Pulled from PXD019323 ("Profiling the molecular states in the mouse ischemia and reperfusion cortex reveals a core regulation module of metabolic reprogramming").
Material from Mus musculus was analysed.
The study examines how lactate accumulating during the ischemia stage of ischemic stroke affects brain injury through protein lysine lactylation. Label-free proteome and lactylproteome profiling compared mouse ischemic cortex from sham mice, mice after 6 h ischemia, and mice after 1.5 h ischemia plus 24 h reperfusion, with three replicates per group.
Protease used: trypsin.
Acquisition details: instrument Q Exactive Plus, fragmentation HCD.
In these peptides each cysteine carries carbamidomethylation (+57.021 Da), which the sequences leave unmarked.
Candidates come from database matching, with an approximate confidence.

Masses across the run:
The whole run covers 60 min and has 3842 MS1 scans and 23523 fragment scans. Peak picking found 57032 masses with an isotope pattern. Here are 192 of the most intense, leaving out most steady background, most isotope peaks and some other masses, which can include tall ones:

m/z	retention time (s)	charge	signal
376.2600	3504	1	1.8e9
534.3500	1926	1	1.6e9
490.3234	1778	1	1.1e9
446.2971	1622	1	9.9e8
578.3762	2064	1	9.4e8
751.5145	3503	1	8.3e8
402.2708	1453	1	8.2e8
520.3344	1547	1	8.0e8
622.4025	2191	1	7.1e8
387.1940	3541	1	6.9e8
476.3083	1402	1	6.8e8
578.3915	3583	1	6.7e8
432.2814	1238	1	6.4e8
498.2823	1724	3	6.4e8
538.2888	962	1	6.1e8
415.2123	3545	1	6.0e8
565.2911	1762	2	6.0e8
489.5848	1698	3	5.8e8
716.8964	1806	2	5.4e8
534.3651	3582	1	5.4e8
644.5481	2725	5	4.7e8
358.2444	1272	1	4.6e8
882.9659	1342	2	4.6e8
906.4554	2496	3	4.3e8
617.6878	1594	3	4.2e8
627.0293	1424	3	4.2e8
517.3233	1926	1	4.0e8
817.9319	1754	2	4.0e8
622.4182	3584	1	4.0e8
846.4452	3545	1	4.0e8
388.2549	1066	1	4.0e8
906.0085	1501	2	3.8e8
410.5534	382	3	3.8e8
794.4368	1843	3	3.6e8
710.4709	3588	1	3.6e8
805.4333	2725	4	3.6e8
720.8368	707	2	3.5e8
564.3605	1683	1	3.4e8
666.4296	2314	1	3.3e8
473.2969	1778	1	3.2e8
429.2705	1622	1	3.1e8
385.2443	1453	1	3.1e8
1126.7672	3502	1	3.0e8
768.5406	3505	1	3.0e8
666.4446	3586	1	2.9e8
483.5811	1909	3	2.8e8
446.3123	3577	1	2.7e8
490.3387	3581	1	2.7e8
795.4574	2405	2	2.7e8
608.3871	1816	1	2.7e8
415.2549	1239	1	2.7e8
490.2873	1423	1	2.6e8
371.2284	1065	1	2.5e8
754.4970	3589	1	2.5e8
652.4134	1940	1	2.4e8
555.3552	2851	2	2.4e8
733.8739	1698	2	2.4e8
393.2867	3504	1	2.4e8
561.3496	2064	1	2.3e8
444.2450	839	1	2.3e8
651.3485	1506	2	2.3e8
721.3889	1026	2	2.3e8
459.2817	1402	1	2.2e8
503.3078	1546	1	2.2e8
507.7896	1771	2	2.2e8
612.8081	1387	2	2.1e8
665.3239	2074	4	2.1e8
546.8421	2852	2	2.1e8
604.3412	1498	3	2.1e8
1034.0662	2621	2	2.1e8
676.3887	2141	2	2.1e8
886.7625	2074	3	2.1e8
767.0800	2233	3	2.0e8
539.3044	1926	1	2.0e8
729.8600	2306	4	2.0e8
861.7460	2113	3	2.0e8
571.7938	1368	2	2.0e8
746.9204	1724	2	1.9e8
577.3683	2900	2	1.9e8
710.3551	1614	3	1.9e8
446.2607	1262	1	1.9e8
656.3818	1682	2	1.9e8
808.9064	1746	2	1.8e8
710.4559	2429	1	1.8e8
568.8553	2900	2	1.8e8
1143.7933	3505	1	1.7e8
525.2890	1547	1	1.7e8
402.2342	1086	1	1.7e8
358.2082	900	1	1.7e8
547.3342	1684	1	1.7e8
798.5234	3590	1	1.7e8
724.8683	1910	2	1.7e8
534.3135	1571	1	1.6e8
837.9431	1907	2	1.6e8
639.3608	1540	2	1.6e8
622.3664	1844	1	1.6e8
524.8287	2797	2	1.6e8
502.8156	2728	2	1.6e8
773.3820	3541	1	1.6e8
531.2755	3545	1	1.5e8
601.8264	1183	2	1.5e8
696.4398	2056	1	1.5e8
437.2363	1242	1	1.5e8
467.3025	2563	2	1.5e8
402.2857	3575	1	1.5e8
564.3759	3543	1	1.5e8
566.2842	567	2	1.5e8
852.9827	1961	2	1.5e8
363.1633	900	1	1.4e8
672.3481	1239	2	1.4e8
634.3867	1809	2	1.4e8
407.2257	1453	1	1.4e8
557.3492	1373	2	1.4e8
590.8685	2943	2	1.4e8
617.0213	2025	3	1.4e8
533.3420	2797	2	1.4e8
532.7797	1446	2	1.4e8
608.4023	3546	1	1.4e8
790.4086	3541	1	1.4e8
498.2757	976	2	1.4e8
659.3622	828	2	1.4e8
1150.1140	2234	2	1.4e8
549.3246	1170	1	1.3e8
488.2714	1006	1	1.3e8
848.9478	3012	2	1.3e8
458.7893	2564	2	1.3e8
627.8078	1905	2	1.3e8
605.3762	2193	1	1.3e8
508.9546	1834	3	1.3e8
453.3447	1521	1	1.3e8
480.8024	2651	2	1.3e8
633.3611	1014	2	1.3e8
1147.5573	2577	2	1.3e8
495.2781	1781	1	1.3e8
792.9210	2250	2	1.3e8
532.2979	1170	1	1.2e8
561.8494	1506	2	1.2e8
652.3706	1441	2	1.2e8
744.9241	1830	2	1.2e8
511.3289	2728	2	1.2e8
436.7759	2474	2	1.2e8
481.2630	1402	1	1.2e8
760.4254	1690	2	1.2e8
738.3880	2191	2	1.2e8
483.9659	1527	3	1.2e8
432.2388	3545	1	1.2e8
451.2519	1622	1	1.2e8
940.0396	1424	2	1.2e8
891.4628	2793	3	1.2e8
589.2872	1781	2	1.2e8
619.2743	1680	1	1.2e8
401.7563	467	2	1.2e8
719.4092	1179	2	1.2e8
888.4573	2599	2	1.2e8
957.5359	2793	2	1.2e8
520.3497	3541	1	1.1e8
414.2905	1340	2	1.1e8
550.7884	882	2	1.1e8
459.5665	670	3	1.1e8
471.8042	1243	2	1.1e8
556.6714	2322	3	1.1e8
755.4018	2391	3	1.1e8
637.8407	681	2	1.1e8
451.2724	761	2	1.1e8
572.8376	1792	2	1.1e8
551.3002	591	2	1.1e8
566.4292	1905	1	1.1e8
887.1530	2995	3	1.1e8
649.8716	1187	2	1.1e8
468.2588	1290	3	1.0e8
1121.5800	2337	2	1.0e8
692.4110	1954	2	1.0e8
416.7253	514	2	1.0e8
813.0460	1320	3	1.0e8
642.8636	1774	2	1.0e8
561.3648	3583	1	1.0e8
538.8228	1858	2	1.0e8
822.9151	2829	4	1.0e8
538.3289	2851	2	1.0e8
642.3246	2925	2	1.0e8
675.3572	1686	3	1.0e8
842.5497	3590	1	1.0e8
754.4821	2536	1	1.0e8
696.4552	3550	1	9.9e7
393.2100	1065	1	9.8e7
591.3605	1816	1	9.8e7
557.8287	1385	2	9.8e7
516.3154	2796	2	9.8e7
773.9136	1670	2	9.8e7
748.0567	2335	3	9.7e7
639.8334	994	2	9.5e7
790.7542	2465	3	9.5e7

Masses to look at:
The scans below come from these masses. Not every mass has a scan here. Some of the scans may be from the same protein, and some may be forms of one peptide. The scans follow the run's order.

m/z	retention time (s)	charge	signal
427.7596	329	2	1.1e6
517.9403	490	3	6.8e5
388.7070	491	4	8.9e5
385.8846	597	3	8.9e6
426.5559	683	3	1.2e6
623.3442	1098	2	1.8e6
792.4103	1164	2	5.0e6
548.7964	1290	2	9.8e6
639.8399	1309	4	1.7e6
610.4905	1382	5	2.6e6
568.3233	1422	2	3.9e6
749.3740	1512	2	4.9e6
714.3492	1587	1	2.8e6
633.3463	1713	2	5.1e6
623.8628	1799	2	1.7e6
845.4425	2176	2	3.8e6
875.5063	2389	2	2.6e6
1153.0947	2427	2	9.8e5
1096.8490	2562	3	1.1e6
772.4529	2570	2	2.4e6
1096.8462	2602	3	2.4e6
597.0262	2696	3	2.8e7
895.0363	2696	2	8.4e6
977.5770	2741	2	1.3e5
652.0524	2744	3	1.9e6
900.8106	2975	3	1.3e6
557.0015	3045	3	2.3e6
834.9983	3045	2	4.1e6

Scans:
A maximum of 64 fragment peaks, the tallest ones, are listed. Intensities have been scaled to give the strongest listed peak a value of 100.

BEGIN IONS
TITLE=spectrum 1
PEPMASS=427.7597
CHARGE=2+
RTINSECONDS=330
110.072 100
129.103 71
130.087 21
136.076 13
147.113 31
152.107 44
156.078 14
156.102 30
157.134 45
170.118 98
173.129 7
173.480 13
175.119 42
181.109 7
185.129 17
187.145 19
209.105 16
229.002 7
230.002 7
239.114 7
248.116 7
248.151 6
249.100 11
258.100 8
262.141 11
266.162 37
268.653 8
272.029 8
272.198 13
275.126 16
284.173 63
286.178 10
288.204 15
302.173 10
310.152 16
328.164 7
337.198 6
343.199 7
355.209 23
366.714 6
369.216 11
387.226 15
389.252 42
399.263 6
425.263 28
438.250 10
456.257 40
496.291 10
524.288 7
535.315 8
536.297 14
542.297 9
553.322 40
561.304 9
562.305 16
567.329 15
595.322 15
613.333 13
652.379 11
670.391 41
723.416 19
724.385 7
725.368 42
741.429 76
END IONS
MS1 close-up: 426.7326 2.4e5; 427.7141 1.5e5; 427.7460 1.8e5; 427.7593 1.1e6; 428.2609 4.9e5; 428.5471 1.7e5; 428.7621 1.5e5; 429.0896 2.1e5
Rank 1: IAK[hydroxyisobutyryl]TAHK (90%)
Source protein: Fumarate hydratase, mitochondrial (Fh, P97807)
Peaks accounted for: y1 (147.113) | y2 (284.173) | y3 (355.209) | y4 (456.257) | y5 (670.391) | y6 (741.429) | b2 (185.129) | b3 (399.263) | b5 2+ (286.178) | y1-H2O (129.103) | y1-NH3 (130.087) | y2-H2O (266.162) | y3-H2O (337.198) | y4-H2O (438.250) | y5-H2O (652.379) | y6-H2O (723.416) | a2 (157.134) | internal TAH (310.152) | internal AK[hydroxyisobutyryl]T-H2O (369.216) | internal AK[hydroxyisobutyryl]T (387.226) | internal K[hydroxyisobutyryl]TAH (524.288) | imm H (110.072)

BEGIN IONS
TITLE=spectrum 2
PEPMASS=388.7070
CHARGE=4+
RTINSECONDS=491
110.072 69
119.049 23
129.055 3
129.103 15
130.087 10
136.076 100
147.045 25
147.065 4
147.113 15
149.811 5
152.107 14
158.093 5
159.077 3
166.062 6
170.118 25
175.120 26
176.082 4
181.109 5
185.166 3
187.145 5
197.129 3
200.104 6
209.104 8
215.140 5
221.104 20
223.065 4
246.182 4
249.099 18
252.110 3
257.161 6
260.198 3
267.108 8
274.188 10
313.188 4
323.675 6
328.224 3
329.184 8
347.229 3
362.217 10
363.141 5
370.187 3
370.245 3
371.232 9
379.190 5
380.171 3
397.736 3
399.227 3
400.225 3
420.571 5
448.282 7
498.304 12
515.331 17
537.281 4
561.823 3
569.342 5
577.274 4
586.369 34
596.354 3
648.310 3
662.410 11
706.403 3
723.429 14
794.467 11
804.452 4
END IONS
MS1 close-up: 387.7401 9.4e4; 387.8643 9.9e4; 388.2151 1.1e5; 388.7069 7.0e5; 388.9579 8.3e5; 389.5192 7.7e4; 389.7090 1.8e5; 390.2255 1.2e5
Rank 1: YEHNK[hydroxyisobutyryl]AHAQLVR (85%)
Source protein: Guanine nucleotide-binding protein G(q) subunit alpha (Gnaq, P21279)
Peaks accounted for: y1 (175.120) | y2 (274.188) | y4 (515.331) | y5 (586.369) | y6 (723.429) | y6 2+ (362.217) | y7 (794.467) | y7 2+ (397.736) | y9 2+ (561.823) | y10 3+ (420.571) | y1-NH3 (158.093) | y2-NH3 (257.161) | y3-NH3 (370.245) | y4-NH3 (498.304) | y5-NH3 (569.342) | y6-NH3 (706.403) | internal AH-CO (181.109) | internal AQ (200.104) | internal AH (209.104) | internal EH-H2O (249.099) | internal HN (252.110) | internal EH (267.108) | internal AQL (313.188) | internal NK[hydroxyisobutyryl] (329.184) | internal HNK[hydroxyisobutyryl]A (537.281) | imm H (110.072) | imm Y (136.076)

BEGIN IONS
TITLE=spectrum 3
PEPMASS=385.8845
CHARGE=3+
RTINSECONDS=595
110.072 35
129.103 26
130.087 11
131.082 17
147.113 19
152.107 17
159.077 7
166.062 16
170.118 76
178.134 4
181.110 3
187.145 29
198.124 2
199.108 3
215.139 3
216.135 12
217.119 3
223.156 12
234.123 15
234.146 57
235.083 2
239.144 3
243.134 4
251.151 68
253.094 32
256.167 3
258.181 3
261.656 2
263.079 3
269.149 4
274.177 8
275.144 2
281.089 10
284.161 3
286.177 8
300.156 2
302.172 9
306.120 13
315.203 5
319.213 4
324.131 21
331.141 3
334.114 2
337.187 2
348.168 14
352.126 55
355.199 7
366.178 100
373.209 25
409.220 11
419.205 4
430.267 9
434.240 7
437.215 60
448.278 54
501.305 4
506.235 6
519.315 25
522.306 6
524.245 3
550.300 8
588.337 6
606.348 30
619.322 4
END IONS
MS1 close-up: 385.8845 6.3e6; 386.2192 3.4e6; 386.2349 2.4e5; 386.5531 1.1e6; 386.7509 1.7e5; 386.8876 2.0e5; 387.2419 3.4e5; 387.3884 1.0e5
Rank 1: LHDALSAK[hydroxyisobutyryl]SK (90%)
Source protein: Fumarate hydratase, mitochondrial (Fh, P97807)
Peaks accounted for: y1 (147.113) | y2 (234.146) | y3 (448.278) | y4 (519.315) | y5 (606.348) | b2 (251.151) | b3 (366.178) | b4 (437.215) | b5 (550.300) | y1-H2O (129.103) | y1-NH3 (130.087) | y2-H2O (216.135) | y2-NH3 (217.119) | y3-H2O (430.267) | y4-H2O (501.305) | y5-H2O (588.337) | b3-H2O (348.168) | b4-H2O (419.205) | b6-H2O (619.322) | a2 (223.156) | a4 (409.220) | a5 (522.306) | internal SA-CO (131.082) | internal SA (159.077) | internal HD (253.094) | internal AK[hydroxyisobutyryl]-CO (258.181) | internal K[hydroxyisobutyryl]S-CO (274.177) | internal K[hydroxyisobutyryl]S-H2O (284.161) | internal AK[hydroxyisobutyryl] (286.177) | internal DAL (300.156) | internal K[hydroxyisobutyryl]S (302.172) | internal HDA (324.131) | internal SAK[hydroxyisobutyryl]-H2O (355.199) | internal SAK[hydroxyisobutyryl] (373.209) | imm H (110.072)

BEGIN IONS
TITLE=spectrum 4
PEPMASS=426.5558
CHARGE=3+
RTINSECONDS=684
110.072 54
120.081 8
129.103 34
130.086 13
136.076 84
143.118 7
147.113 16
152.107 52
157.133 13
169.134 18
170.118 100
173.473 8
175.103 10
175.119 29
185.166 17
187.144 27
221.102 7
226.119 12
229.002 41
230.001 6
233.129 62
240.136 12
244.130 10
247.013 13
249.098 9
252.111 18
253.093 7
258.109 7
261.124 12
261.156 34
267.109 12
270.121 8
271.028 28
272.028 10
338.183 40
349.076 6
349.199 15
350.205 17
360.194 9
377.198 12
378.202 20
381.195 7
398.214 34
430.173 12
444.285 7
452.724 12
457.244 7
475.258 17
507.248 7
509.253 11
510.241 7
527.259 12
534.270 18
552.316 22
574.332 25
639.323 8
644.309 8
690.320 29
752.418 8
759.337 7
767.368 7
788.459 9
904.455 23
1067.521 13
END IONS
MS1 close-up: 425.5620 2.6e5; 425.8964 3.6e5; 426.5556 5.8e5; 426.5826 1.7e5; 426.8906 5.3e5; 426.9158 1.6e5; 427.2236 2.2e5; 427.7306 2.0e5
Rank 1: IPYK[hydroxyisobutyryl]YEHNK (90%)
Source protein: Guanine nucleotide-binding protein G(q) subunit alpha (Gnaq, P21279)
Peaks accounted for: y1 (147.113) | y2 (261.156) | y3 (398.214) | y4 (527.259) | y5 (690.320) | y6 (904.455) | y6 2+ (452.724) | y7 (1067.521) | y7 2+ (534.270) | b7 2+ (509.253) | y1-H2O (129.103) | y1-NH3 (130.086) | y2-NH3 (244.130) | y3-NH3 (381.195) | internal YEH (430.173) | internal PYK[hydroxyisobutyryl] (475.258) | internal K[hydroxyisobutyryl]YE (507.248) | internal K[hydroxyisobutyryl]YEH (644.309) | internal PYK[hydroxyisobutyryl]YE (767.368) | imm H (110.072) | imm Y (136.076)

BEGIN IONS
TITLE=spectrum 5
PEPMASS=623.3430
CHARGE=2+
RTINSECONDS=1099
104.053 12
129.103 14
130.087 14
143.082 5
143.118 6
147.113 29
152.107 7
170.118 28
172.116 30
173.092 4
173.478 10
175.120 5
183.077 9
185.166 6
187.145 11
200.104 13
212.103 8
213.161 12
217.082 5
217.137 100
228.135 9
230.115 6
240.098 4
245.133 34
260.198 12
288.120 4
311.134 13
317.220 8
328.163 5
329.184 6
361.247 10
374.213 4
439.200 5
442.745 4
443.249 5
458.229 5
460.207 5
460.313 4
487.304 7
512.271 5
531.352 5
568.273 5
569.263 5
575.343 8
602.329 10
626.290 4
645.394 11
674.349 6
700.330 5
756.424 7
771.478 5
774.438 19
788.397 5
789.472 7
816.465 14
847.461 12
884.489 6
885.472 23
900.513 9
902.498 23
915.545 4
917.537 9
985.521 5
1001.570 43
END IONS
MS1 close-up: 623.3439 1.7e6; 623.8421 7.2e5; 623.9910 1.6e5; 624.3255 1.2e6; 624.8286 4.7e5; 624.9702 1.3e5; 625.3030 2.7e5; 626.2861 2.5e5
Rank 1: MIVQENK[hydroxyisobutyryl]GLK (90%)
Source protein: Armadillo repeat-containing protein 6 (Armc6, Q8BNU0)
Peaks accounted for: y1 (147.113) | y2 (260.198) | y3 (317.220) | y4 (531.352) | y5 (645.394) | y6 (774.438) | y7 (902.498) | y8 (1001.570) | b2 (245.133) | y1-H2O (129.103) | y1-NH3 (130.087) | y6-H2O (756.424) | y7-H2O (884.489) | y7-NH3 (885.472) | y7-H2O 2+ (442.745) | a2 (217.137) | internal IV-CO (185.166) | internal IV (213.161) | internal VQ (228.135) | internal NK[hydroxyisobutyryl] (329.184) | internal ENK[hydroxyisobutyryl] (458.229) | imm M (104.053)

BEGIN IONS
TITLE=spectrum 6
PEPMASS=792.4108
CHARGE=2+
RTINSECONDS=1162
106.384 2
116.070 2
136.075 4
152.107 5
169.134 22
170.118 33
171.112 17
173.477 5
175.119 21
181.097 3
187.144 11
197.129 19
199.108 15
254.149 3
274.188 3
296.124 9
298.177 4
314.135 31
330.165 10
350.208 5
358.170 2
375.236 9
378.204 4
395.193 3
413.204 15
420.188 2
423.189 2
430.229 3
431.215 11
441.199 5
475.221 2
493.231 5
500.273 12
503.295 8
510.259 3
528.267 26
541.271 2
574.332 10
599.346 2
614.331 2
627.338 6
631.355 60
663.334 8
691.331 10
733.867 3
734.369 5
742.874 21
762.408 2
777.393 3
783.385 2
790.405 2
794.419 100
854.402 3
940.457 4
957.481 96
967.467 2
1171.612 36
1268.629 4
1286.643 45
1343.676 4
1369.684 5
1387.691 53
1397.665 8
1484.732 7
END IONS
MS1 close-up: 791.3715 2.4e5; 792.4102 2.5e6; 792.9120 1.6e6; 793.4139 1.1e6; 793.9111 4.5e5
Rank 1: VPTDK[hydroxyisobutyryl]YYGAQTVR (90%)
Source protein: Fumarate hydratase, mitochondrial (Fh, P97807)
Peaks accounted for: y1 (175.119) | y2 (274.188) | y3 (375.236) | y4 (503.295) | y5 (574.332) | y6 (631.355) | y7 (794.419) | y8 (957.481) | y9 (1171.612) | y10 (1286.643) | y11 (1387.691) | y12 (1484.732) | y12 2+ (742.874) | b2 (197.129) | b3 (298.177) | b4 (413.204) | b5 (627.338) | b6 (790.405) | b9 2+ (541.271) | y6-NH3 (614.331) | y7-NH3 (777.393) | y8-NH3 (940.457) | y10-H2O (1268.629) | y11-H2O (1369.684) | y12-H2O 2+ (733.867) | b4-H2O (395.193) | a2 (169.134) | a5 (599.346) | a6 (762.408) | internal PT-CO (171.112) | internal PT-H2O (181.097) | internal PT (199.108) | internal PTD-H2O (296.124) | internal PTD (314.135) | internal DK[hydroxyisobutyryl] (330.165) | internal K[hydroxyisobutyryl]Y-CO (350.208) | internal K[hydroxyisobutyryl]Y (378.204) | internal YGAQ (420.188) | internal TDK[hydroxyisobutyryl] (431.215) | internal DK[hydroxyisobutyryl]Y (493.231) | internal PTDK[hydroxyisobutyryl] (528.267) | internal PTDK[hydroxyisobutyryl]Y (691.331) | internal PTDK[hydroxyisobutyryl]YY (854.402) | imm Y (136.075) | y12-H2O 2+ 13C (734.369)

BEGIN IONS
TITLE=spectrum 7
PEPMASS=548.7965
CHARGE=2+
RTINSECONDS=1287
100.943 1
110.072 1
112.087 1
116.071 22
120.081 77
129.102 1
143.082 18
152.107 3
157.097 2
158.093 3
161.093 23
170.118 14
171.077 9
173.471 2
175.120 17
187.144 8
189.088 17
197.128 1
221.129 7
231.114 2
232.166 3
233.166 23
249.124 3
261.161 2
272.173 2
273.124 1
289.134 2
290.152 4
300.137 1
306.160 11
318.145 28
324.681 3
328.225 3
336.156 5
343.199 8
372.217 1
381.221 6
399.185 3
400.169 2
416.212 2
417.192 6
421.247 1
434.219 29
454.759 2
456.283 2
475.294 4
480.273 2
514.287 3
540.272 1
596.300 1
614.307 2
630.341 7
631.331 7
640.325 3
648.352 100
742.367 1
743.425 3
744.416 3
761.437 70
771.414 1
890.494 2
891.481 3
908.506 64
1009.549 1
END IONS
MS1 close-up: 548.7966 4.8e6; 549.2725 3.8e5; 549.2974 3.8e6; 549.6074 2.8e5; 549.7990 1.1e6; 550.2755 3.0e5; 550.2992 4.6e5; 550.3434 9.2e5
Rank 1: STFIK[hydroxyisobutyryl]QMR (75%); or STFLK[hydroxyisobutyryl]QMR (15%)
Source protein: Guanine nucleotide-binding protein G(q) subunit alpha (Gnaq, P21279) (or a close relative)
Peaks accounted for under the best match: y1 (175.120) | y2 (306.160) | y3 (434.219) | y4 (648.352) | y4 2+ (324.681) | y5 (761.437) | y5 2+ (381.221) | y6 (908.506) | y6 2+ (454.759) | y7 (1009.549) | b2 (189.088) | b3 (336.156) | y1-NH3 (158.093) | y2-NH3 (289.134) | y3-H2O (416.212) | y3-NH3 (417.192) | y4-H2O (630.341) | y4-NH3 (631.331) | y5-NH3 (744.416) | y6-NH3 (891.481) | b2-H2O (171.077) | b3-H2O (318.145) | a2 (161.093) | internal TF-CO (221.129) | internal TF-H2O (231.114) | internal FI-CO (233.166) | internal TF (249.124) | internal FI (261.161) | internal IK[hydroxyisobutyryl] (328.225) | internal K[hydroxyisobutyryl]Q (343.199) | internal IK[hydroxyisobutyryl]Q (456.283) | internal FIK[hydroxyisobutyryl] (475.294) | imm R-NH3 (112.087) | imm F (120.081)

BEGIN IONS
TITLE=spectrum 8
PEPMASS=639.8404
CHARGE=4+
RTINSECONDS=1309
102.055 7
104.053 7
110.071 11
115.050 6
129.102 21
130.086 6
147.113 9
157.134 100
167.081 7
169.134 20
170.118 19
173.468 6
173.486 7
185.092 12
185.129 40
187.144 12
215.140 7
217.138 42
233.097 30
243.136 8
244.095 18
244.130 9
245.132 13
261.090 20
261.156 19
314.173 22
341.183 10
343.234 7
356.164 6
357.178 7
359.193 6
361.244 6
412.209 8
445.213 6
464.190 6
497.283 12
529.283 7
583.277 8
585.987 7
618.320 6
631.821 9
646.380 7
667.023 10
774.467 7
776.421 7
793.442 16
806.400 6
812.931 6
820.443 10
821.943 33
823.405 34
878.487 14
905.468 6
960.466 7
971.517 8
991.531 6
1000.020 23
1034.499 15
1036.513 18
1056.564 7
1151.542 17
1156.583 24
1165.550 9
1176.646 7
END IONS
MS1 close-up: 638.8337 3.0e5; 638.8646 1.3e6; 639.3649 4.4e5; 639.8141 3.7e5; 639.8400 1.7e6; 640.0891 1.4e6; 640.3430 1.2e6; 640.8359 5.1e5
Rank 1: AIEMLGGELGSK[hydroxyisobutyryl]KPVHPNDHVNK (45%); or AIEMLGGELGSKK[hydroxyisobutyryl]PVHPNDHVNK (45%)
Source protein: Fumarate hydratase, mitochondrial (Fh, P97807)
Peaks accounted for under the best match: y1 (147.113) | y2 (261.156) | y4 (497.283) | y7 (823.405) | y7 2+ (412.209) | y8 (960.466) | y10 (1156.583) | y13 3+ (529.283) | y14 2+ (821.943) | y15 2+ (878.487) | y15 3+ (585.987) | y17 2+ (971.517) | y18 2+ (1000.020) | y18 3+ (667.023) | y19 2+ (1056.564) | b2 (185.129) | b3 (314.173) | b4 (445.213) | y1-H2O (129.102) | y1-NH3 (130.086) | y2-NH3 (244.130) | y14-H2O 2+ (812.931) | a2 (157.134) | internal GG (115.050) | internal IE-CO (215.140) | internal ML-CO (217.138) | internal EM-CO (233.097) | internal IE (243.136) | internal GGE (244.095) | internal ML (245.132) | internal EM (261.090) | internal GSK[hydroxyisobutyryl]-H2O (341.183) | internal K[hydroxyisobutyryl]K (343.234) | internal LGGE (357.178) | internal GSK[hydroxyisobutyryl] (359.193) | internal HPND (464.190) | imm E (102.055) | imm M (104.053) | imm H (110.071)

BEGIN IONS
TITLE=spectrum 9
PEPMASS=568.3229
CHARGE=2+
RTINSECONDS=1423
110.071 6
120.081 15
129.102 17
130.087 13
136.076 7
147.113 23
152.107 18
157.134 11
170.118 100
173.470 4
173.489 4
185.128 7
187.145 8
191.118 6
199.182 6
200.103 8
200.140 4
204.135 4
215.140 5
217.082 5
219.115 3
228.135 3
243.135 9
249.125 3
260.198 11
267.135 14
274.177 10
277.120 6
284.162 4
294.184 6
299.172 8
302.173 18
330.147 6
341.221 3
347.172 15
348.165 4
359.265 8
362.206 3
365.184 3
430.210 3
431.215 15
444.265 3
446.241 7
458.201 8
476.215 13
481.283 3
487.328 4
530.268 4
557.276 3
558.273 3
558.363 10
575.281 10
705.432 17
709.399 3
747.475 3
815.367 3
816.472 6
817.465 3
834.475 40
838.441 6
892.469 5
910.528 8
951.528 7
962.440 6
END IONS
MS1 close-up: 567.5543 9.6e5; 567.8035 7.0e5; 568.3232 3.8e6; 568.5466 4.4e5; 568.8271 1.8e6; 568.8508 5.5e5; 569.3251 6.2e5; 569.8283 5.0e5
Rank 1: SK[hydroxyisobutyryl]EFAQVIK (90%)
Source protein: Fumarate hydratase, mitochondrial (Fh, P97807)
Peaks accounted for: y1 (147.113) | y2 (260.198) | y3 (359.265) | y4 (487.328) | y5 (558.363) | y6 (705.432) | y7 (834.475) | b2 (302.173) | b3 (431.215) | y1-H2O (129.102) | y1-NH3 (130.087) | y7-H2O (816.472) | b2-H2O (284.162) | b7-NH3 2+ (430.210) | a2 (274.177) | internal AQV (299.172) | internal QVI (341.221) | internal FAQ (347.172) | internal FAQV (446.241) | internal EFAQ (476.215) | imm F (120.081)

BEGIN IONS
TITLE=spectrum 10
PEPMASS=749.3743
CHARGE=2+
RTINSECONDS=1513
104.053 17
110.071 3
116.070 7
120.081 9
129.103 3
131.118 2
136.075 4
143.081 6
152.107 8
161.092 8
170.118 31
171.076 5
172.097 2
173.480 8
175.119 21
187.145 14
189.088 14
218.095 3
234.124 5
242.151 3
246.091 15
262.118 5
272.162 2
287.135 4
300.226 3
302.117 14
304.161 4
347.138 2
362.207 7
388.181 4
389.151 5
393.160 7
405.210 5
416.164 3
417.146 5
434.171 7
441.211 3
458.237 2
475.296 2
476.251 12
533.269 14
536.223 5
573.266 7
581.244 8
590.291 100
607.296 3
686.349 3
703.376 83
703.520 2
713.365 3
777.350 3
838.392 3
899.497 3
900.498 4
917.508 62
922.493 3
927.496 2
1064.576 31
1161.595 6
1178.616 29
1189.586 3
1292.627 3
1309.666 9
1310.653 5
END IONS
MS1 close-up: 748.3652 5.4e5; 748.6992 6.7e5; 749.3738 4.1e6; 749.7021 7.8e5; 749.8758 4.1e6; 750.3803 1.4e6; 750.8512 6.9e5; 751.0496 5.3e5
Rank 1: STMNFK[hydroxyisobutyryl]IGGATER (90%)
Source protein: Fumarate hydratase, mitochondrial (Fh, P97807)
Peaks accounted for: y1 (175.119) | y2 (304.161) | y3 (405.210) | y4 (476.251) | y5 (533.269) | y6 (590.291) | y7 (703.376) | y8 (917.508) | y9 (1064.576) | y10 (1178.616) | y11 (1309.666) | b2 (189.088) | b4 (434.171) | b5 (581.244) | y2-NH3 (287.135) | y3-NH3 (388.181) | y4-H2O (458.237) | y6-NH3 (573.266) | y7-NH3 (686.349) | y8-H2O (899.497) | y10-NH3 (1161.595) | y11-NH3 (1292.627) | b2-H2O (171.076) | b3-H2O (302.117) | b4-H2O (416.164) | b4-NH3 (417.146) | a2 (161.092) | internal MN-CO (218.095) | internal NF-CO (234.124) | internal MN (246.091) | internal NF (262.118) | internal TMN (347.138) | internal FK[hydroxyisobutyryl] (362.207) | internal MNF (393.160) | internal FK[hydroxyisobutyryl]I (475.296) | internal MNFK[hydroxyisobutyryl] (607.296) | imm M (104.053) | imm F (120.081)

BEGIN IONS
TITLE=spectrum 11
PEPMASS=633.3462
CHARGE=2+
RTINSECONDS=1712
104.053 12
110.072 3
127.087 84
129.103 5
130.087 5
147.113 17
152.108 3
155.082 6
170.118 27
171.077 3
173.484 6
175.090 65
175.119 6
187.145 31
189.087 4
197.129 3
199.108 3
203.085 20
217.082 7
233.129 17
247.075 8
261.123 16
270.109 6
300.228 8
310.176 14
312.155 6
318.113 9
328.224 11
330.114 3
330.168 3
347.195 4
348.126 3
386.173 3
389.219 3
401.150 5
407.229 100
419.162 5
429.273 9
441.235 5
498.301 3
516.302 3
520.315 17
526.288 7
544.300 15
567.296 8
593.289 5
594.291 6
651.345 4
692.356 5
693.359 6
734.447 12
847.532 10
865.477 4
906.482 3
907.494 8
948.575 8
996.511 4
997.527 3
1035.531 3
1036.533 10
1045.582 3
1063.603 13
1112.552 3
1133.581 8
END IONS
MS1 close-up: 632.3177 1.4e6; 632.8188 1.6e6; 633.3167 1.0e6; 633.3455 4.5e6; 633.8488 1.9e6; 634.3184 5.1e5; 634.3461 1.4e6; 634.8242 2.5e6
Rank 1: AMDTLK[hydroxyisobutyryl]IPYK (90%)
Source protein: Guanine nucleotide-binding protein G(q) subunit alpha (Gnaq, P21279)
Peaks accounted for: y1 (147.113) | y2 (310.176) | y3 (407.229) | y4 (520.315) | y5 (734.447) | y6 (847.532) | y7 (948.575) | y8 (1063.603) | b2 (203.085) | b3 (318.113) | b4 (419.162) | y1-H2O (129.103) | y1-NH3 (130.087) | y3-H2O (389.219) | b4-H2O (401.150) | a2 (175.090) | internal DT-CO (189.087) | internal DT (217.082) | internal PY-CO (233.129) | internal MD (247.075) | internal PY (261.123) | internal LK[hydroxyisobutyryl]-CO (300.228) | internal DTL-H2O (312.155) | internal LK[hydroxyisobutyryl] (328.224) | internal MDT-H2O (330.114) | internal DTL (330.168) | internal MDT (348.126) | internal TLK[hydroxyisobutyryl] (429.273) | internal DTLK[hydroxyisobutyryl] (544.300) | imm M (104.053)

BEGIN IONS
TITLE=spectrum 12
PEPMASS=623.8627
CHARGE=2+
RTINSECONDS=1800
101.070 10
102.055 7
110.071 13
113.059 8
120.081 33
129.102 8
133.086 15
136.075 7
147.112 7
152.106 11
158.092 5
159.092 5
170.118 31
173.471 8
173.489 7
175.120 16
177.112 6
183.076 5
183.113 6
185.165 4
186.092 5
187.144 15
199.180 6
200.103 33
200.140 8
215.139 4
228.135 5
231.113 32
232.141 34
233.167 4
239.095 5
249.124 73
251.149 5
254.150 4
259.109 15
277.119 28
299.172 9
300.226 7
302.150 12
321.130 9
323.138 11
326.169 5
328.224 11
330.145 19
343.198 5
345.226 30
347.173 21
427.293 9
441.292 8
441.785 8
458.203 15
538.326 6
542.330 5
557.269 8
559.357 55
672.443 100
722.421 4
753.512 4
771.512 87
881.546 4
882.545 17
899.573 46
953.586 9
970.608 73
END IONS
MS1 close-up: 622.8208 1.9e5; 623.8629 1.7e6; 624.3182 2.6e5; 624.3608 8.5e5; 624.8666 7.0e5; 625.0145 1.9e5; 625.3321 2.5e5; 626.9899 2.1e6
Rank 1: EFAQVIK[hydroxyisobutyryl]IGR (90%)
Source protein: Fumarate hydratase, mitochondrial (Fh, P97807)
Peaks accounted for: y1 (175.120) | y2 (232.141) | y3 (345.226) | y4 (559.357) | y5 (672.443) | y6 (771.512) | y7 (899.573) | y8 (970.608) | b2 (277.119) | y1-NH3 (158.092) | y4-NH3 (542.330) | y7-NH3 (882.545) | y8-NH3 (953.586) | b2-H2O (259.109) | b3-H2O (330.145) | b4-H2O (458.203) | b5-H2O (557.269) | a1 (102.055) | a2 (249.124) | internal AQ (200.103) | internal QV-CO (200.140) | internal QV (228.135) | internal AQV (299.172) | internal IK[hydroxyisobutyryl] (328.224) | internal FAQ (347.173) | internal VIK[hydroxyisobutyryl] (427.293) | imm Q (101.070) | imm F (120.081)

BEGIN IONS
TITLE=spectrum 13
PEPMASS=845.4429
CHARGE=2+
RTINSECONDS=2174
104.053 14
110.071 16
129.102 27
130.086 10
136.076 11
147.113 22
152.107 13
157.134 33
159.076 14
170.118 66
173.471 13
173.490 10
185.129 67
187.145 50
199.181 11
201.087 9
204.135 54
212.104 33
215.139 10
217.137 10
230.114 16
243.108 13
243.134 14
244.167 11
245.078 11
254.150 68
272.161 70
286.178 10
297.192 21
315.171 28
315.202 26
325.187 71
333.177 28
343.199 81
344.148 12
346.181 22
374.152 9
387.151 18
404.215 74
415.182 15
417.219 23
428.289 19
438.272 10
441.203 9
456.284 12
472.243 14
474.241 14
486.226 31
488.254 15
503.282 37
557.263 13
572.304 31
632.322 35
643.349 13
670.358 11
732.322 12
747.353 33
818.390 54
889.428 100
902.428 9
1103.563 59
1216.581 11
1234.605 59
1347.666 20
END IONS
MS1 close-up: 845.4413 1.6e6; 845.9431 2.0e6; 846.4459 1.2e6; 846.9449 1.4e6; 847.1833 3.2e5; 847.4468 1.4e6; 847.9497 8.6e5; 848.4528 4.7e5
Rank 1: IASAIMK[hydroxyisobutyryl]AADEVAEGK (90%)
Source protein: Fumarate hydratase, mitochondrial (Fh, P97807)
Peaks accounted for: y1 (147.113) | y2 (204.135) | y3 (333.177) | y4 (404.215) | y5 (503.282) | y6 (632.322) | y7 (747.353) | y8 (818.390) | y9 (889.428) | y10 (1103.563) | y11 (1234.605) | b2 (185.129) | b3 (272.161) | b4 (343.199) | b5 (456.284) | y1-H2O (129.102) | y1-NH3 (130.086) | y3-H2O (315.171) | y11-H2O (1216.581) | b3-H2O (254.150) | b4-H2O (325.187) | b5-H2O (438.272) | b13-H2O 2+ (670.358) | a2 (157.134) | a3 (244.167) | a4 (315.202) | a5 (428.289) | internal AS (159.076) | internal AE (201.087) | internal ASA-H2O (212.104) | internal ASA (230.114) | internal DE (245.078) | internal K[hydroxyisobutyryl]A (286.178) | internal DEV (344.148) | internal MK[hydroxyisobutyryl] (346.181) | internal AADE (387.151) | internal ADEV (415.182) | internal MK[hydroxyisobutyryl]A (417.219) | internal K[hydroxyisobutyryl]AAD (472.243) | internal MK[hydroxyisobutyryl]AA (488.254) | imm M (104.053)

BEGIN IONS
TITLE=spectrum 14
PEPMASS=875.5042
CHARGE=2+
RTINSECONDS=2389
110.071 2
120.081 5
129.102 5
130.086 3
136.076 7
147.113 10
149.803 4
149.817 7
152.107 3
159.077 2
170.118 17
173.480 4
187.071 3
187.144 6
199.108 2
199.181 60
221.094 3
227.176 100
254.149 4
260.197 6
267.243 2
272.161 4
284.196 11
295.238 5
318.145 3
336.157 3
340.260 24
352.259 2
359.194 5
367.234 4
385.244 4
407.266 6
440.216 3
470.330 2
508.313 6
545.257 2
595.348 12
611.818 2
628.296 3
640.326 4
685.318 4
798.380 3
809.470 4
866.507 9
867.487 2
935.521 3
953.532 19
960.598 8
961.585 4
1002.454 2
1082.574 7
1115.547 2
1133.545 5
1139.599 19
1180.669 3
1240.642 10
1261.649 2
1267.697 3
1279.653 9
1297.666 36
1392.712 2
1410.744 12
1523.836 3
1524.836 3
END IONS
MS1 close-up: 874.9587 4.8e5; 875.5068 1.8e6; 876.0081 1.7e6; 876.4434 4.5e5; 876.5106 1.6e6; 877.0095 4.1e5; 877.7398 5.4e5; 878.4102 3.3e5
Rank 1: LLLLGTGESGK[hydroxyisobutyryl]STFIK (90%)
Source protein: Guanine nucleotide-binding protein G(q) subunit alpha (Gnaq, P21279) (or a close relative)
Peaks accounted for: y1 (147.113) | y2 (260.197) | y3 (407.266) | y4 (508.313) | y5 (595.348) | y6 (809.470) | y7 (866.507) | y8 (953.532) | y9 (1082.574) | y10 (1139.599) | y11 (1240.642) | y12 (1297.666) | y13 (1410.744) | y14 (1523.836) | b2 (227.176) | b3 (340.260) | y1-H2O (129.102) | y1-NH3 (130.086) | y8-H2O (935.521) | y11-H2O 2+ (611.818) | y12-H2O (1279.653) | y12-H2O 2+ (640.326) | a2 (199.181) | internal GT (159.077) | internal GE (187.071) | internal GK[hydroxyisobutyryl] (272.161) | internal LLG (284.196) | internal STF-H2O (318.145) | internal STF (336.157) | internal SGK[hydroxyisobutyryl] (359.194) | internal LLGT (385.244) | imm F (120.081) | y14 13C (1524.836)

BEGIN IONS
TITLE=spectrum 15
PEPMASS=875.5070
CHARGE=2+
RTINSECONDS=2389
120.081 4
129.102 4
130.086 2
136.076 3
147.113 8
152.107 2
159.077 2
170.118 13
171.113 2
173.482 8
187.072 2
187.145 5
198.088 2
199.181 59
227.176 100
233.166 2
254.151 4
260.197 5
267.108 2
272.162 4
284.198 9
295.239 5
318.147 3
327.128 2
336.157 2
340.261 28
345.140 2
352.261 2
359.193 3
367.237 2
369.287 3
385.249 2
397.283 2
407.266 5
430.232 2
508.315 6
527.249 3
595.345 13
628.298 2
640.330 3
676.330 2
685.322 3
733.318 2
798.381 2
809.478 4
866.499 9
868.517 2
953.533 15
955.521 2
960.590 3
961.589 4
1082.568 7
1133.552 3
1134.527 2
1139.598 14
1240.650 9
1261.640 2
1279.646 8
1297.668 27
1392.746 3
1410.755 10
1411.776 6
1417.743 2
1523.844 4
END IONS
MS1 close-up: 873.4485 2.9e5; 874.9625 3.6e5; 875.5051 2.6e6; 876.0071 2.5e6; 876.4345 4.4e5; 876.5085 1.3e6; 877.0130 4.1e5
Same precursor as scan 14 and at about the same time. The peaks in common include that scan's y7, y8, y9, y10, y11, y12, y13 and y14.
Rank 1: LLLLGTGESGK[hydroxyisobutyryl]STFIK (90%)
Source protein: Guanine nucleotide-binding protein G(q) subunit alpha (Gnaq, P21279) (or a close relative)
Peaks accounted for: y1 (147.113) | y2 (260.197) | y3 (407.266) | y4 (508.315) | y5 (595.345) | y6 (809.478) | y7 (866.499) | y8 (953.533) | y9 (1082.568) | y10 (1139.598) | y11 (1240.650) | y12 (1297.668) | y13 (1410.755) | y14 (1523.844) | b2 (227.176) | b3 (340.261) | y1-H2O (129.102) | y1-NH3 (130.086) | y12-H2O (1279.646) | y12-H2O 2+ (640.330) | y13-H2O (1392.746) | a2 (199.181) | internal GT (159.077) | internal LG (171.113) | internal GE (187.072) | internal GK[hydroxyisobutyryl] (272.162) | internal LLG (284.198) | internal STF-H2O (318.147) | internal STF (336.157) | internal GTGE (345.140) | internal SGK[hydroxyisobutyryl] (359.193) | internal LLLG (397.283) | imm F (120.081)

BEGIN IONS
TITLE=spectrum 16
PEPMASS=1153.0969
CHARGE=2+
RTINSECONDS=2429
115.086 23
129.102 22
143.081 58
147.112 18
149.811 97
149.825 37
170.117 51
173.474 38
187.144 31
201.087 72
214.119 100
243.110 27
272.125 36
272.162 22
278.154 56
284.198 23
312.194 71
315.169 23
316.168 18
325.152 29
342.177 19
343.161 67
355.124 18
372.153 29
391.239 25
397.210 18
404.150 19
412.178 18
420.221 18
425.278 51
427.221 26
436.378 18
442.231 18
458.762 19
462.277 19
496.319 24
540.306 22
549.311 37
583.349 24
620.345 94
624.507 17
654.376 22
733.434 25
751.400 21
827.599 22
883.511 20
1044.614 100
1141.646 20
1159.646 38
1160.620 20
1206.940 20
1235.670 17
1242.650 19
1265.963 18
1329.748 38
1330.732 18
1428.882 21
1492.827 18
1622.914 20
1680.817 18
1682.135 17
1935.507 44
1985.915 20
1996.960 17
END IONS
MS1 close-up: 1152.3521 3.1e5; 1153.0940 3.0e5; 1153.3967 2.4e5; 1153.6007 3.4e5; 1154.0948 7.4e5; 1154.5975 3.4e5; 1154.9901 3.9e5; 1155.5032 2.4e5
Rank 1: AAAEVNQEYGLDPK[hydroxyisobutyryl]IASAIMK (90%)
Source protein: Fumarate hydratase, mitochondrial (Fh, P97807)
Peaks accounted for: y1 (147.112) | y2 (278.154) | y3 (391.239) | y4 (462.277) | y5 (549.311) | y6 (620.345) | y7 (733.434) | y9 (1044.614) | y10 (1159.646) | y12 (1329.748) | y13 (1492.827) | b2 (143.081) | b3 (214.119) | b4 (343.161) | b5 (442.231) | y1-H2O (129.102) | y10-H2O (1141.646) | b4-H2O (325.152) | a2 (115.086) | a4 (315.169) | internal AAE (272.125) | internal IAS (272.162) | internal AIM (316.168) | internal VNQ (342.177) | internal NQE (372.153) | internal PK[hydroxyisobutyryl]I (425.278) | internal DPK[hydroxyisobutyryl] (427.221) | internal LDPK[hydroxyisobutyryl] (540.306) | internal PK[hydroxyisobutyryl]IAS (583.349)

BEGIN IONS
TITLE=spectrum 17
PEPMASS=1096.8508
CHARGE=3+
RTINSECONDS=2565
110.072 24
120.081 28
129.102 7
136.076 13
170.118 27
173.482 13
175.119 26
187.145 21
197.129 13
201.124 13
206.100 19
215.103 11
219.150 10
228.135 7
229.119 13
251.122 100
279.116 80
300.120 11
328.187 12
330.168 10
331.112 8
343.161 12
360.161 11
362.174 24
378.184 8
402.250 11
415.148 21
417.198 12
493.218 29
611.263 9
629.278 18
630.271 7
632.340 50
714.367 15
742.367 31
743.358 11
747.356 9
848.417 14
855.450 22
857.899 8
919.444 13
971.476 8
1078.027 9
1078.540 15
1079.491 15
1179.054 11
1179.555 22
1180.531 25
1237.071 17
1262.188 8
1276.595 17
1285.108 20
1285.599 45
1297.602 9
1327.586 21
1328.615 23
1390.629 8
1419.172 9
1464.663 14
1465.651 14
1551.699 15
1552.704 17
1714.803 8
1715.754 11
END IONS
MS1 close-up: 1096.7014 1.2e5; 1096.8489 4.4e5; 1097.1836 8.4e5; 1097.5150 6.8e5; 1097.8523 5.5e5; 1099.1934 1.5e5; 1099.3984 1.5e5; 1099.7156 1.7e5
Rank 1: MFVDLNPDSDK[hydroxyisobutyryl]IIYSHFTCATDTENIR (85%)
Source protein: Guanine nucleotide-binding protein G(q) subunit alpha (Gnaq, P21279) (or a close relative)
Peaks accounted for: y1 (175.119) | y3 (402.250) | y5 (632.340) | y6 (747.356) | y7 (848.417) | y8 (919.444) | y9 (1079.491) | y10 (1180.531) | y11 (1327.586) | y12 (1464.663) | y13 (1551.699) | y17 2+ (1078.027) | y19 2+ (1179.054) | y21 2+ (1285.108) | b2 (279.116) | b3 (378.184) | b4 (493.218) | y21-NH3 2+ (1276.595) | a2 (251.122) | internal DL-CO (201.124) | internal VD (215.103) | internal LN (228.135) | internal DL (229.119) | internal PDS (300.120) | internal VDL (328.187) | internal DK[hydroxyisobutyryl] (330.168) | internal DLN (343.161) | internal FVD (362.174) | internal PDSD (415.148) | internal SDK[hydroxyisobutyryl] (417.198) | internal PDSDK[hydroxyisobutyryl] (629.278) | internal PDSDK[hydroxyisobutyryl]I (742.367) | imm H (110.072) | imm F (120.081) | imm Y (136.076) | y19 2+ 13C (1179.555) | y21 2+ 13C (1285.599) | y13 13C (1552.704)

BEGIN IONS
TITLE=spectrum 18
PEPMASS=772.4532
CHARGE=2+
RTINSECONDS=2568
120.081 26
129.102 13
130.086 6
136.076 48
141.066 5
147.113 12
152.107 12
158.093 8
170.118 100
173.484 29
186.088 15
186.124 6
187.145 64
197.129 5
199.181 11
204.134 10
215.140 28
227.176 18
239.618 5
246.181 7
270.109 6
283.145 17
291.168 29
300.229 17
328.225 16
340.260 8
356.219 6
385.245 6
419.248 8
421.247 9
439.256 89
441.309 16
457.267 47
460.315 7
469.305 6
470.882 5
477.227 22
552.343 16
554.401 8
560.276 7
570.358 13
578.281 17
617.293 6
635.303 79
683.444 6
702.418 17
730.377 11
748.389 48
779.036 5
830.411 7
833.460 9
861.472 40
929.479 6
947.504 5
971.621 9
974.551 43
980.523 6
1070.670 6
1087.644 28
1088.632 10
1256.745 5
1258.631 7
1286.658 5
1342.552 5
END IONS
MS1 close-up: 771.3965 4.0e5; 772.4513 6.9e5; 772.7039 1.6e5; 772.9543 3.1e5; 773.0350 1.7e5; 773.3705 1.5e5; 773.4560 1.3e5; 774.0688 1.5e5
Rank 1: ELK[hydroxyisobutyryl]LLLLGTGESGK (90%)
Source protein: Guanine nucleotide-binding protein G(q) subunit alpha (Gnaq, P21279) (or a close relative)
Peaks accounted for: y1 (147.113) | y2 (204.134) | y3 (291.168) | y5 (477.227) | y6 (578.281) | y7 (635.303) | y8 (748.389) | y9 (861.472) | y10 (974.551) | y11 (1087.644) | b3 (457.267) | b4 (570.358) | b5 (683.444) | y1-H2O (129.102) | y1-NH3 (130.086) | y2-H2O (186.124) | y6-H2O (560.276) | y7-H2O (617.293) | y8-H2O (730.377) | b3-H2O (439.256) | b4-H2O (552.343) | a2 (215.140) | internal LL-CO (199.181) | internal LL (227.176) | internal LK[hydroxyisobutyryl]-CO (300.229) | internal LK[hydroxyisobutyryl] (328.225) | internal LLL (340.260) | internal LLGT (385.245) | internal LK[hydroxyisobutyryl]L (441.309)

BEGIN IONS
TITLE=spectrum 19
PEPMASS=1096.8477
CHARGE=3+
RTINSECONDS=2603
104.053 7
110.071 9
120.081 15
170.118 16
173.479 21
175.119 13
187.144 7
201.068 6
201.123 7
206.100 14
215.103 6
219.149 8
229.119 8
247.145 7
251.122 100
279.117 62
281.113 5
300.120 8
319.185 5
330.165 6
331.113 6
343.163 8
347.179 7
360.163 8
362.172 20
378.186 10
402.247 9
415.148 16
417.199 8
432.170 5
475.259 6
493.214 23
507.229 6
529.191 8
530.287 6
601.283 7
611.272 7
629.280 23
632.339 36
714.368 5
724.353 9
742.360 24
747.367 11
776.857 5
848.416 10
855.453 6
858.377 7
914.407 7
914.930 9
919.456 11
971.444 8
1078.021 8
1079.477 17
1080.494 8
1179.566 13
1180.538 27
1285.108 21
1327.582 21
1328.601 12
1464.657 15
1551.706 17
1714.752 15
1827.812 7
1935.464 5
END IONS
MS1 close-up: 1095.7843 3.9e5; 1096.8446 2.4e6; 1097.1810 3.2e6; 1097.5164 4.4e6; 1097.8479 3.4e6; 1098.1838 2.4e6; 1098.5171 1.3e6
Same precursor as scan 17. Shared peaks include that scan's y8, y9, y10, y11, y12, y13, y17 2+ and y21 2+.
Rank 1: MFVDLNPDSDK[hydroxyisobutyryl]IIYSHFTCATDTENIR (90%)
Source protein: Guanine nucleotide-binding protein G(q) subunit alpha (Gnaq, P21279) (or a close relative)
Peaks accounted for: y1 (175.119) | y3 (402.247) | y5 (632.339) | y6 (747.367) | y7 (848.416) | y8 (919.456) | y9 (1079.477) | y10 (1180.538) | y11 (1327.582) | y12 (1464.657) | y13 (1551.706) | y14 (1714.752) | y15 (1827.812) | y15 2+ (914.407) | y17 2+ (1078.021) | y21 2+ (1285.108) | b2 (279.117) | b3 (378.186) | b4 (493.214) | a2 (251.122) | internal DL-CO (201.123) | internal VD (215.103) | internal FV-CO (219.149) | internal DL (229.119) | internal FV (247.145) | internal PDS (300.120) | internal DK[hydroxyisobutyryl] (330.165) | internal DLN (343.163) | internal FVD (362.172) | internal PDSD (415.148) | internal SDK[hydroxyisobutyryl] (417.199) | internal FVDL (475.259) | internal SDK[hydroxyisobutyryl]I (530.287) | internal PDSDK[hydroxyisobutyryl] (629.280) | internal PDSDK[hydroxyisobutyryl]I (742.360) | imm M (104.053) | imm H (110.071) | imm F (120.081)

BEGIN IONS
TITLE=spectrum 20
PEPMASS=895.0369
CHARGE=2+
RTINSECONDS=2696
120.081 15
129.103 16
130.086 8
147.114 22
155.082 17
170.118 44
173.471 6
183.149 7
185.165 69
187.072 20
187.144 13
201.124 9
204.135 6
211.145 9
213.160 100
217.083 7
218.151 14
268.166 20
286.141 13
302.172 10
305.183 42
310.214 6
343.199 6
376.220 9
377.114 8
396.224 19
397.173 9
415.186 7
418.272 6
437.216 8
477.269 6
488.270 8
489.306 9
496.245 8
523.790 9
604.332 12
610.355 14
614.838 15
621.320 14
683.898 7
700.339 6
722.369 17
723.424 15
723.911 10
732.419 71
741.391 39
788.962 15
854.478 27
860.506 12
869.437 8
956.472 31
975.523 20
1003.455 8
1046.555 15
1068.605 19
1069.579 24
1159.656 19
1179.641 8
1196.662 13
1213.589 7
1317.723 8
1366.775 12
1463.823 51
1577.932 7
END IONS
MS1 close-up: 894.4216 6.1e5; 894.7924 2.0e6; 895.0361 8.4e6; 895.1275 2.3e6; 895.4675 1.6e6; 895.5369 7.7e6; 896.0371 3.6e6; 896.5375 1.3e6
Rank 1: VLLPGLQK[hydroxyisobutyryl]LHDALSAK (90%)
Source protein: Fumarate hydratase, mitochondrial (Fh, P97807)
Peaks accounted for: y1 (147.114) | y2 (218.151) | y3 (305.183) | y4 (418.272) | y5 (489.306) | y6 (604.332) | y7 (741.391) | y8 (854.478) | y9 (1068.605) | y10 (1196.662) | y12 (1366.775) | y12 2+ (683.898) | y13 (1463.823) | y13 2+ (732.419) | y14 2+ (788.962) | b2 (213.160) | y1-H2O (129.103) | y1-NH3 (130.086) | y2-NH3 (201.124) | y10-NH3 (1179.641) | y13-NH3 2+ (723.911) | a2 (185.165) | internal PG (155.082) | internal LP-CO (183.149) | internal DA (187.072) | internal LP (211.145) | internal LPG (268.166) | internal QK[hydroxyisobutyryl] (343.199) | internal PGLQ (396.224) | internal LHDA (437.216) | internal PGLQK[hydroxyisobutyryl] (610.355)

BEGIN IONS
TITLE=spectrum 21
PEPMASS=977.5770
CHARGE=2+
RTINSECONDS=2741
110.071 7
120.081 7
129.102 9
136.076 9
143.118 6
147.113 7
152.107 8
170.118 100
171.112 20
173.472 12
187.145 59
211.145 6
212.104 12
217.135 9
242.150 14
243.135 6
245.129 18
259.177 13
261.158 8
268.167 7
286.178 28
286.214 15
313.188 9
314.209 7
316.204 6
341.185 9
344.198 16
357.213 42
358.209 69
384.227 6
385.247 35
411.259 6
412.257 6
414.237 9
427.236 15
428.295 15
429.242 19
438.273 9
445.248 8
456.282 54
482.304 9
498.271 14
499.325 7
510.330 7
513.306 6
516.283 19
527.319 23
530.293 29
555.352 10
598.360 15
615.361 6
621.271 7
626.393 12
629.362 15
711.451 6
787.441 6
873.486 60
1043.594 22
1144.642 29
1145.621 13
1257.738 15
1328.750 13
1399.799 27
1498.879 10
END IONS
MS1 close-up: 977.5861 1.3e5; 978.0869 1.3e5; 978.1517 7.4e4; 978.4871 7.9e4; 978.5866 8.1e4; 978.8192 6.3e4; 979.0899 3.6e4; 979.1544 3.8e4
Rank 1: VAAK[hydroxyisobutyryl]VAALTGLPFVTAPNK (90%)
Source protein: Fumarate hydratase, mitochondrial (Fh, P97807)
Peaks accounted for: y1 (147.113) | y2 (261.158) | y3 (358.209) | y4 (429.242) | y5 (530.293) | y6 (629.362) | y8 (873.486) | y10 (1043.594) | y11 (1144.642) | y12 (1257.738) | y13 (1328.750) | y14 (1399.799) | y15 (1498.879) | b2 (171.112) | b3 (242.150) | b4 (456.282) | b5 (555.352) | b6 (626.393) | y1-H2O (129.102) | y3-NH3 (341.185) | b4-H2O (438.273) | a2 (143.118) | internal LP (211.145) | internal PN (212.104) | internal PF-CO (217.135) | internal PF (245.129) | internal GLP (268.167) | internal AK[hydroxyisobutyryl] (286.178) | internal K[hydroxyisobutyryl]V-CO (286.214) | internal K[hydroxyisobutyryl]V (314.209) | internal PFV (344.198) | internal AAK[hydroxyisobutyryl] (357.213) | internal AK[hydroxyisobutyryl]V (385.247) | internal PFVT (445.248) | internal PFVTA (516.283) | imm F (120.081)

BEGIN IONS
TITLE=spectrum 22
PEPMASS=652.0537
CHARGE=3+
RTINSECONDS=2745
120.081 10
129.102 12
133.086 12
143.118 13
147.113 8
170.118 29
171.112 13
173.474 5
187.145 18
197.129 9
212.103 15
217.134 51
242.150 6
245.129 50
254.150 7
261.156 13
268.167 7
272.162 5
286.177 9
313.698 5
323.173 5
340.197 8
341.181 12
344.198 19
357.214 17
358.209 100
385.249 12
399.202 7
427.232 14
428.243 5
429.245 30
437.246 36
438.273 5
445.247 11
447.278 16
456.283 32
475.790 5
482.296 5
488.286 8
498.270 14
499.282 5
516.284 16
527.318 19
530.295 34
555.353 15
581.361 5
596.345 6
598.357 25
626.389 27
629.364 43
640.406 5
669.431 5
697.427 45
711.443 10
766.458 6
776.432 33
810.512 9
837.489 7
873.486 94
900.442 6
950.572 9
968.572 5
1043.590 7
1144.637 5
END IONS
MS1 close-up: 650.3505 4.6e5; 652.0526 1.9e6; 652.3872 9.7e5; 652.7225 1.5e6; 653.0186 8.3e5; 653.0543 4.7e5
Same neutral mass as scan 21, at another charge and at about the same time. The peaks in common include that scan's y2, y3, y4, y5, y6, y8, y10 and y11.
Rank 1: VAAK[hydroxyisobutyryl]VAALTGLPFVTAPNK (90%)
Source protein: Fumarate hydratase, mitochondrial (Fh, P97807)
Peaks accounted for: y1 (147.113) | y2 (261.156) | y3 (358.209) | y4 (429.245) | y5 (530.295) | y6 (629.364) | y7 (776.432) | y8 (873.486) | y8 2+ (437.246) | y10 (1043.590) | y11 (1144.637) | b2 (171.112) | b3 (242.150) | b4 (456.283) | b5 (555.353) | b6 (626.389) | b6 2+ (313.698) | b7 (697.427) | b8 (810.512) | b10 (968.572) | y1-H2O (129.102) | y3-H2O (340.197) | y3-NH3 (341.181) | y8-H2O 2+ (428.243) | b4-H2O (438.273) | b9-H2O 2+ (447.278) | b10-H2O (950.572) | b10-H2O 2+ (475.790) | a2 (143.118) | a7 (669.431) | internal PN (212.103) | internal PF-CO (217.134) | internal PF (245.129) | internal LTG-H2O (254.150) | internal GLP (268.167) | internal LTG (272.162) | internal AK[hydroxyisobutyryl] (286.177) | internal PFV (344.198) | internal AAK[hydroxyisobutyryl] (357.214) | internal AK[hydroxyisobutyryl]V (385.249) | internal PFVT (445.247) | internal PFVTA (516.284) | imm F (120.081)

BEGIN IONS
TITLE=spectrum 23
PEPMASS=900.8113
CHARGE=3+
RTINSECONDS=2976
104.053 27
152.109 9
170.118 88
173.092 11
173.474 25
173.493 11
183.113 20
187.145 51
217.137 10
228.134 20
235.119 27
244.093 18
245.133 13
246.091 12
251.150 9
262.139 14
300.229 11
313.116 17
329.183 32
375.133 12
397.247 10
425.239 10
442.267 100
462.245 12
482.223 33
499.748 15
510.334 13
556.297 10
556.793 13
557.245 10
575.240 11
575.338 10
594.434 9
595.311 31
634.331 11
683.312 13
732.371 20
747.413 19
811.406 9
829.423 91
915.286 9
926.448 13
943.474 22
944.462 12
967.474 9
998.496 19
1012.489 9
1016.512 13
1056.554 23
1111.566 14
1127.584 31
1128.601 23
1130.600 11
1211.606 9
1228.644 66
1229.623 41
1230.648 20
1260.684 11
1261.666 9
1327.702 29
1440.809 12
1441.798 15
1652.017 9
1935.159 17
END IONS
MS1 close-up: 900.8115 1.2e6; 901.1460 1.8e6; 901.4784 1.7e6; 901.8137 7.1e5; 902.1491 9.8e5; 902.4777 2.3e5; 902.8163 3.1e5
Rank 1: INK[hydroxyisobutyryl]LMNESLMLVTALNPHIGYDK (90%)
Source protein: Fumarate hydratase, mitochondrial (Fh, P97807)
Peaks accounted for: y2 (262.139) | y4 (482.223) | y5 (595.311) | y6 (732.371) | y7 (829.423) | y8 (943.474) | y9 (1056.554) | y10 (1127.584) | y11 (1228.644) | y12 (1327.702) | y13 (1440.809) | b2 (228.134) | b3 (442.267) | b8 (1016.512) | y7-H2O (811.406) | y8-NH3 (926.448) | y11-NH3 (1211.606) | b3-NH3 (425.239) | b8-H2O (998.496) | b8-H2O 2+ (499.748) | b9-H2O (1111.566) | b9-H2O 2+ (556.297) | b9-NH3 2+ (556.793) | internal TA (173.092) | internal LM-CO (217.137) | internal PH (235.119) | internal NE (244.093) | internal LM (245.133) | internal MN (246.091) | internal HI (251.150) | internal NK[hydroxyisobutyryl] (329.183) | internal MNE (375.133) | internal LNPH (462.245) | internal PHIGYD (683.312) | imm M (104.053)

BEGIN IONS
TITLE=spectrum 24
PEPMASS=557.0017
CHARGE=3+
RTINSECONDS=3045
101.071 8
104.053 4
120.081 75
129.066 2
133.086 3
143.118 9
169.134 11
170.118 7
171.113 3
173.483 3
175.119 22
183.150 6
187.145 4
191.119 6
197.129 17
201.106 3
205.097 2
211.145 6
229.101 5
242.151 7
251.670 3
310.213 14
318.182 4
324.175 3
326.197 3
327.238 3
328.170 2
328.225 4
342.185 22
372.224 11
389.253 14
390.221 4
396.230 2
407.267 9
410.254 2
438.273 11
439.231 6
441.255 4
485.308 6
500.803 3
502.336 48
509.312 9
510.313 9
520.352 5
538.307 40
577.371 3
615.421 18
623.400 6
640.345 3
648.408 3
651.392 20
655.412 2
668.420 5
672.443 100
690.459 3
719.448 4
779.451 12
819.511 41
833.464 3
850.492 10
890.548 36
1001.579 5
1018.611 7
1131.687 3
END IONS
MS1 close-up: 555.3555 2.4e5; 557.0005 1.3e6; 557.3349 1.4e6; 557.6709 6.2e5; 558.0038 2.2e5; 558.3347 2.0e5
Rank 1: MPIPVIQAFGILK[hydroxyisobutyryl]R (90%)
Source protein: Fumarate hydratase, mitochondrial (Fh, P97807)
Peaks accounted for: y1 (175.119) | y2 (389.253) | y3 (502.336) | y3 2+ (251.670) | y4 (615.421) | y5 (672.443) | y6 (819.511) | y7 (890.548) | y8 (1018.611) | y9 (1131.687) | b2 (229.101) | b3 (342.185) | b5 (538.307) | b6 (651.392) | b7 (779.451) | b8 (850.492) | y2-NH3 (372.224) | y3-NH3 (485.308) | y5-NH3 (655.412) | y8-NH3 (1001.579) | b3-H2O (324.175) | b8-NH3 (833.464) | a2 (201.106) | a5 (510.313) | a6 (623.400) | internal GI-CO (143.118) | internal PV-CO (169.134) | internal GI (171.113) | internal PI-CO (183.150) | internal PV (197.129) | internal FG (205.097) | internal PI (211.145) | internal IQ (242.151) | internal IPV (310.213) | internal FGI (318.182) | internal LK[hydroxyisobutyryl] (328.225) | internal PIPV (407.267) | internal PVIQ (438.273) | internal PVIQA (509.312) | internal PIPVI (520.352) | internal PIPVIQ (648.408) | imm Q (101.071) | imm M (104.053) | imm F (120.081)

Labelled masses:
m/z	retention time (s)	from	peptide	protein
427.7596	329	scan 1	IAK[hydroxyisobutyryl]TAHK	Fh
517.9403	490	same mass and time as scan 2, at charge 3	YEHNK[hydroxyisobutyryl]AHAQLVR	Gnaq
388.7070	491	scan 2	YEHNK[hydroxyisobutyryl]AHAQLVR	Gnaq
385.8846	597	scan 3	LHDALSAK[hydroxyisobutyryl]SK	Fh
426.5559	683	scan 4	IPYK[hydroxyisobutyryl]YEHNK	Gnaq
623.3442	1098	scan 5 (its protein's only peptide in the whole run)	MIVQENK[hydroxyisobutyryl]GLK	Armc6 (rests on one peptide)
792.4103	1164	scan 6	VPTDK[hydroxyisobutyryl]YYGAQTVR	Fh
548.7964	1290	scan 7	STFIK[hydroxyisobutyryl]QMR (I or L uncertain)	Gnaq (or a close relative)
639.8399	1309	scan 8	AIEMLGGELGSK[hydroxyisobutyryl]KPVHPNDHVNK (site uncertain)	Fh
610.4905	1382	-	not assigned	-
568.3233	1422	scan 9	SK[hydroxyisobutyryl]EFAQVIK	Fh
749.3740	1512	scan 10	STMNFK[hydroxyisobutyryl]IGGATER	Fh
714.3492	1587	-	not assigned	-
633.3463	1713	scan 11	AMDTLK[hydroxyisobutyryl]IPYK	Gnaq
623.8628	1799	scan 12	EFAQVIK[hydroxyisobutyryl]IGR	Fh
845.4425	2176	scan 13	IASAIMK[hydroxyisobutyryl]AADEVAEGK	Fh
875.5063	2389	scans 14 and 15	LLLLGTGESGK[hydroxyisobutyryl]STFIK	Gnaq (or a close relative)
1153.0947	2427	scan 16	AAAEVNQEYGLDPK[hydroxyisobutyryl]IASAIMK	Fh
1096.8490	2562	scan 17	MFVDLNPDSDK[hydroxyisobutyryl]IIYSHFTCATDTENIR	Gnaq (or a close relative)
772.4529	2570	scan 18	ELK[hydroxyisobutyryl]LLLLGTGESGK	Gnaq (or a close relative)
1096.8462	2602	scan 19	MFVDLNPDSDK[hydroxyisobutyryl]IIYSHFTCATDTENIR	Gnaq (or a close relative)
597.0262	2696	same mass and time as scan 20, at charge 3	VLLPGLQK[hydroxyisobutyryl]LHDALSAK	Fh
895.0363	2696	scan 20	VLLPGLQK[hydroxyisobutyryl]LHDALSAK	Fh
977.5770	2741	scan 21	VAAK[hydroxyisobutyryl]VAALTGLPFVTAPNK	Fh
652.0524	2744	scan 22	VAAK[hydroxyisobutyryl]VAALTGLPFVTAPNK	Fh
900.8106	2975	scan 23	INK[hydroxyisobutyryl]LMNESLMLVTALNPHIGYDK	Fh
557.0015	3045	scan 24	MPIPVIQAFGILK[hydroxyisobutyryl]R	Fh
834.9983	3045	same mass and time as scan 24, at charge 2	MPIPVIQAFGILK[hydroxyisobutyryl]R	Fh

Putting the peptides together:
- Scans 1, 3, 6, 8, 9, 10, 12, 13, 16, 20, 21, 22, 23 and 24: 13 peptides of Fumarate hydratase, mitochondrial (Fh, P97807). These scans cover residues 59-128, 158-180, 203-230, 290-308, 442-464 and 468-474 of its 507 residues.
- Scans 2, 4, 7, 11, 14, 15, 17, 18 and 19: 7 peptides of Guanine nucleotide-binding protein G(q) subunit alpha (Gnaq, P21279). These scans cover residues 39-60, 93-114 and 312-338 of its 359 residues. 4 of the peptides could also come from a close relative.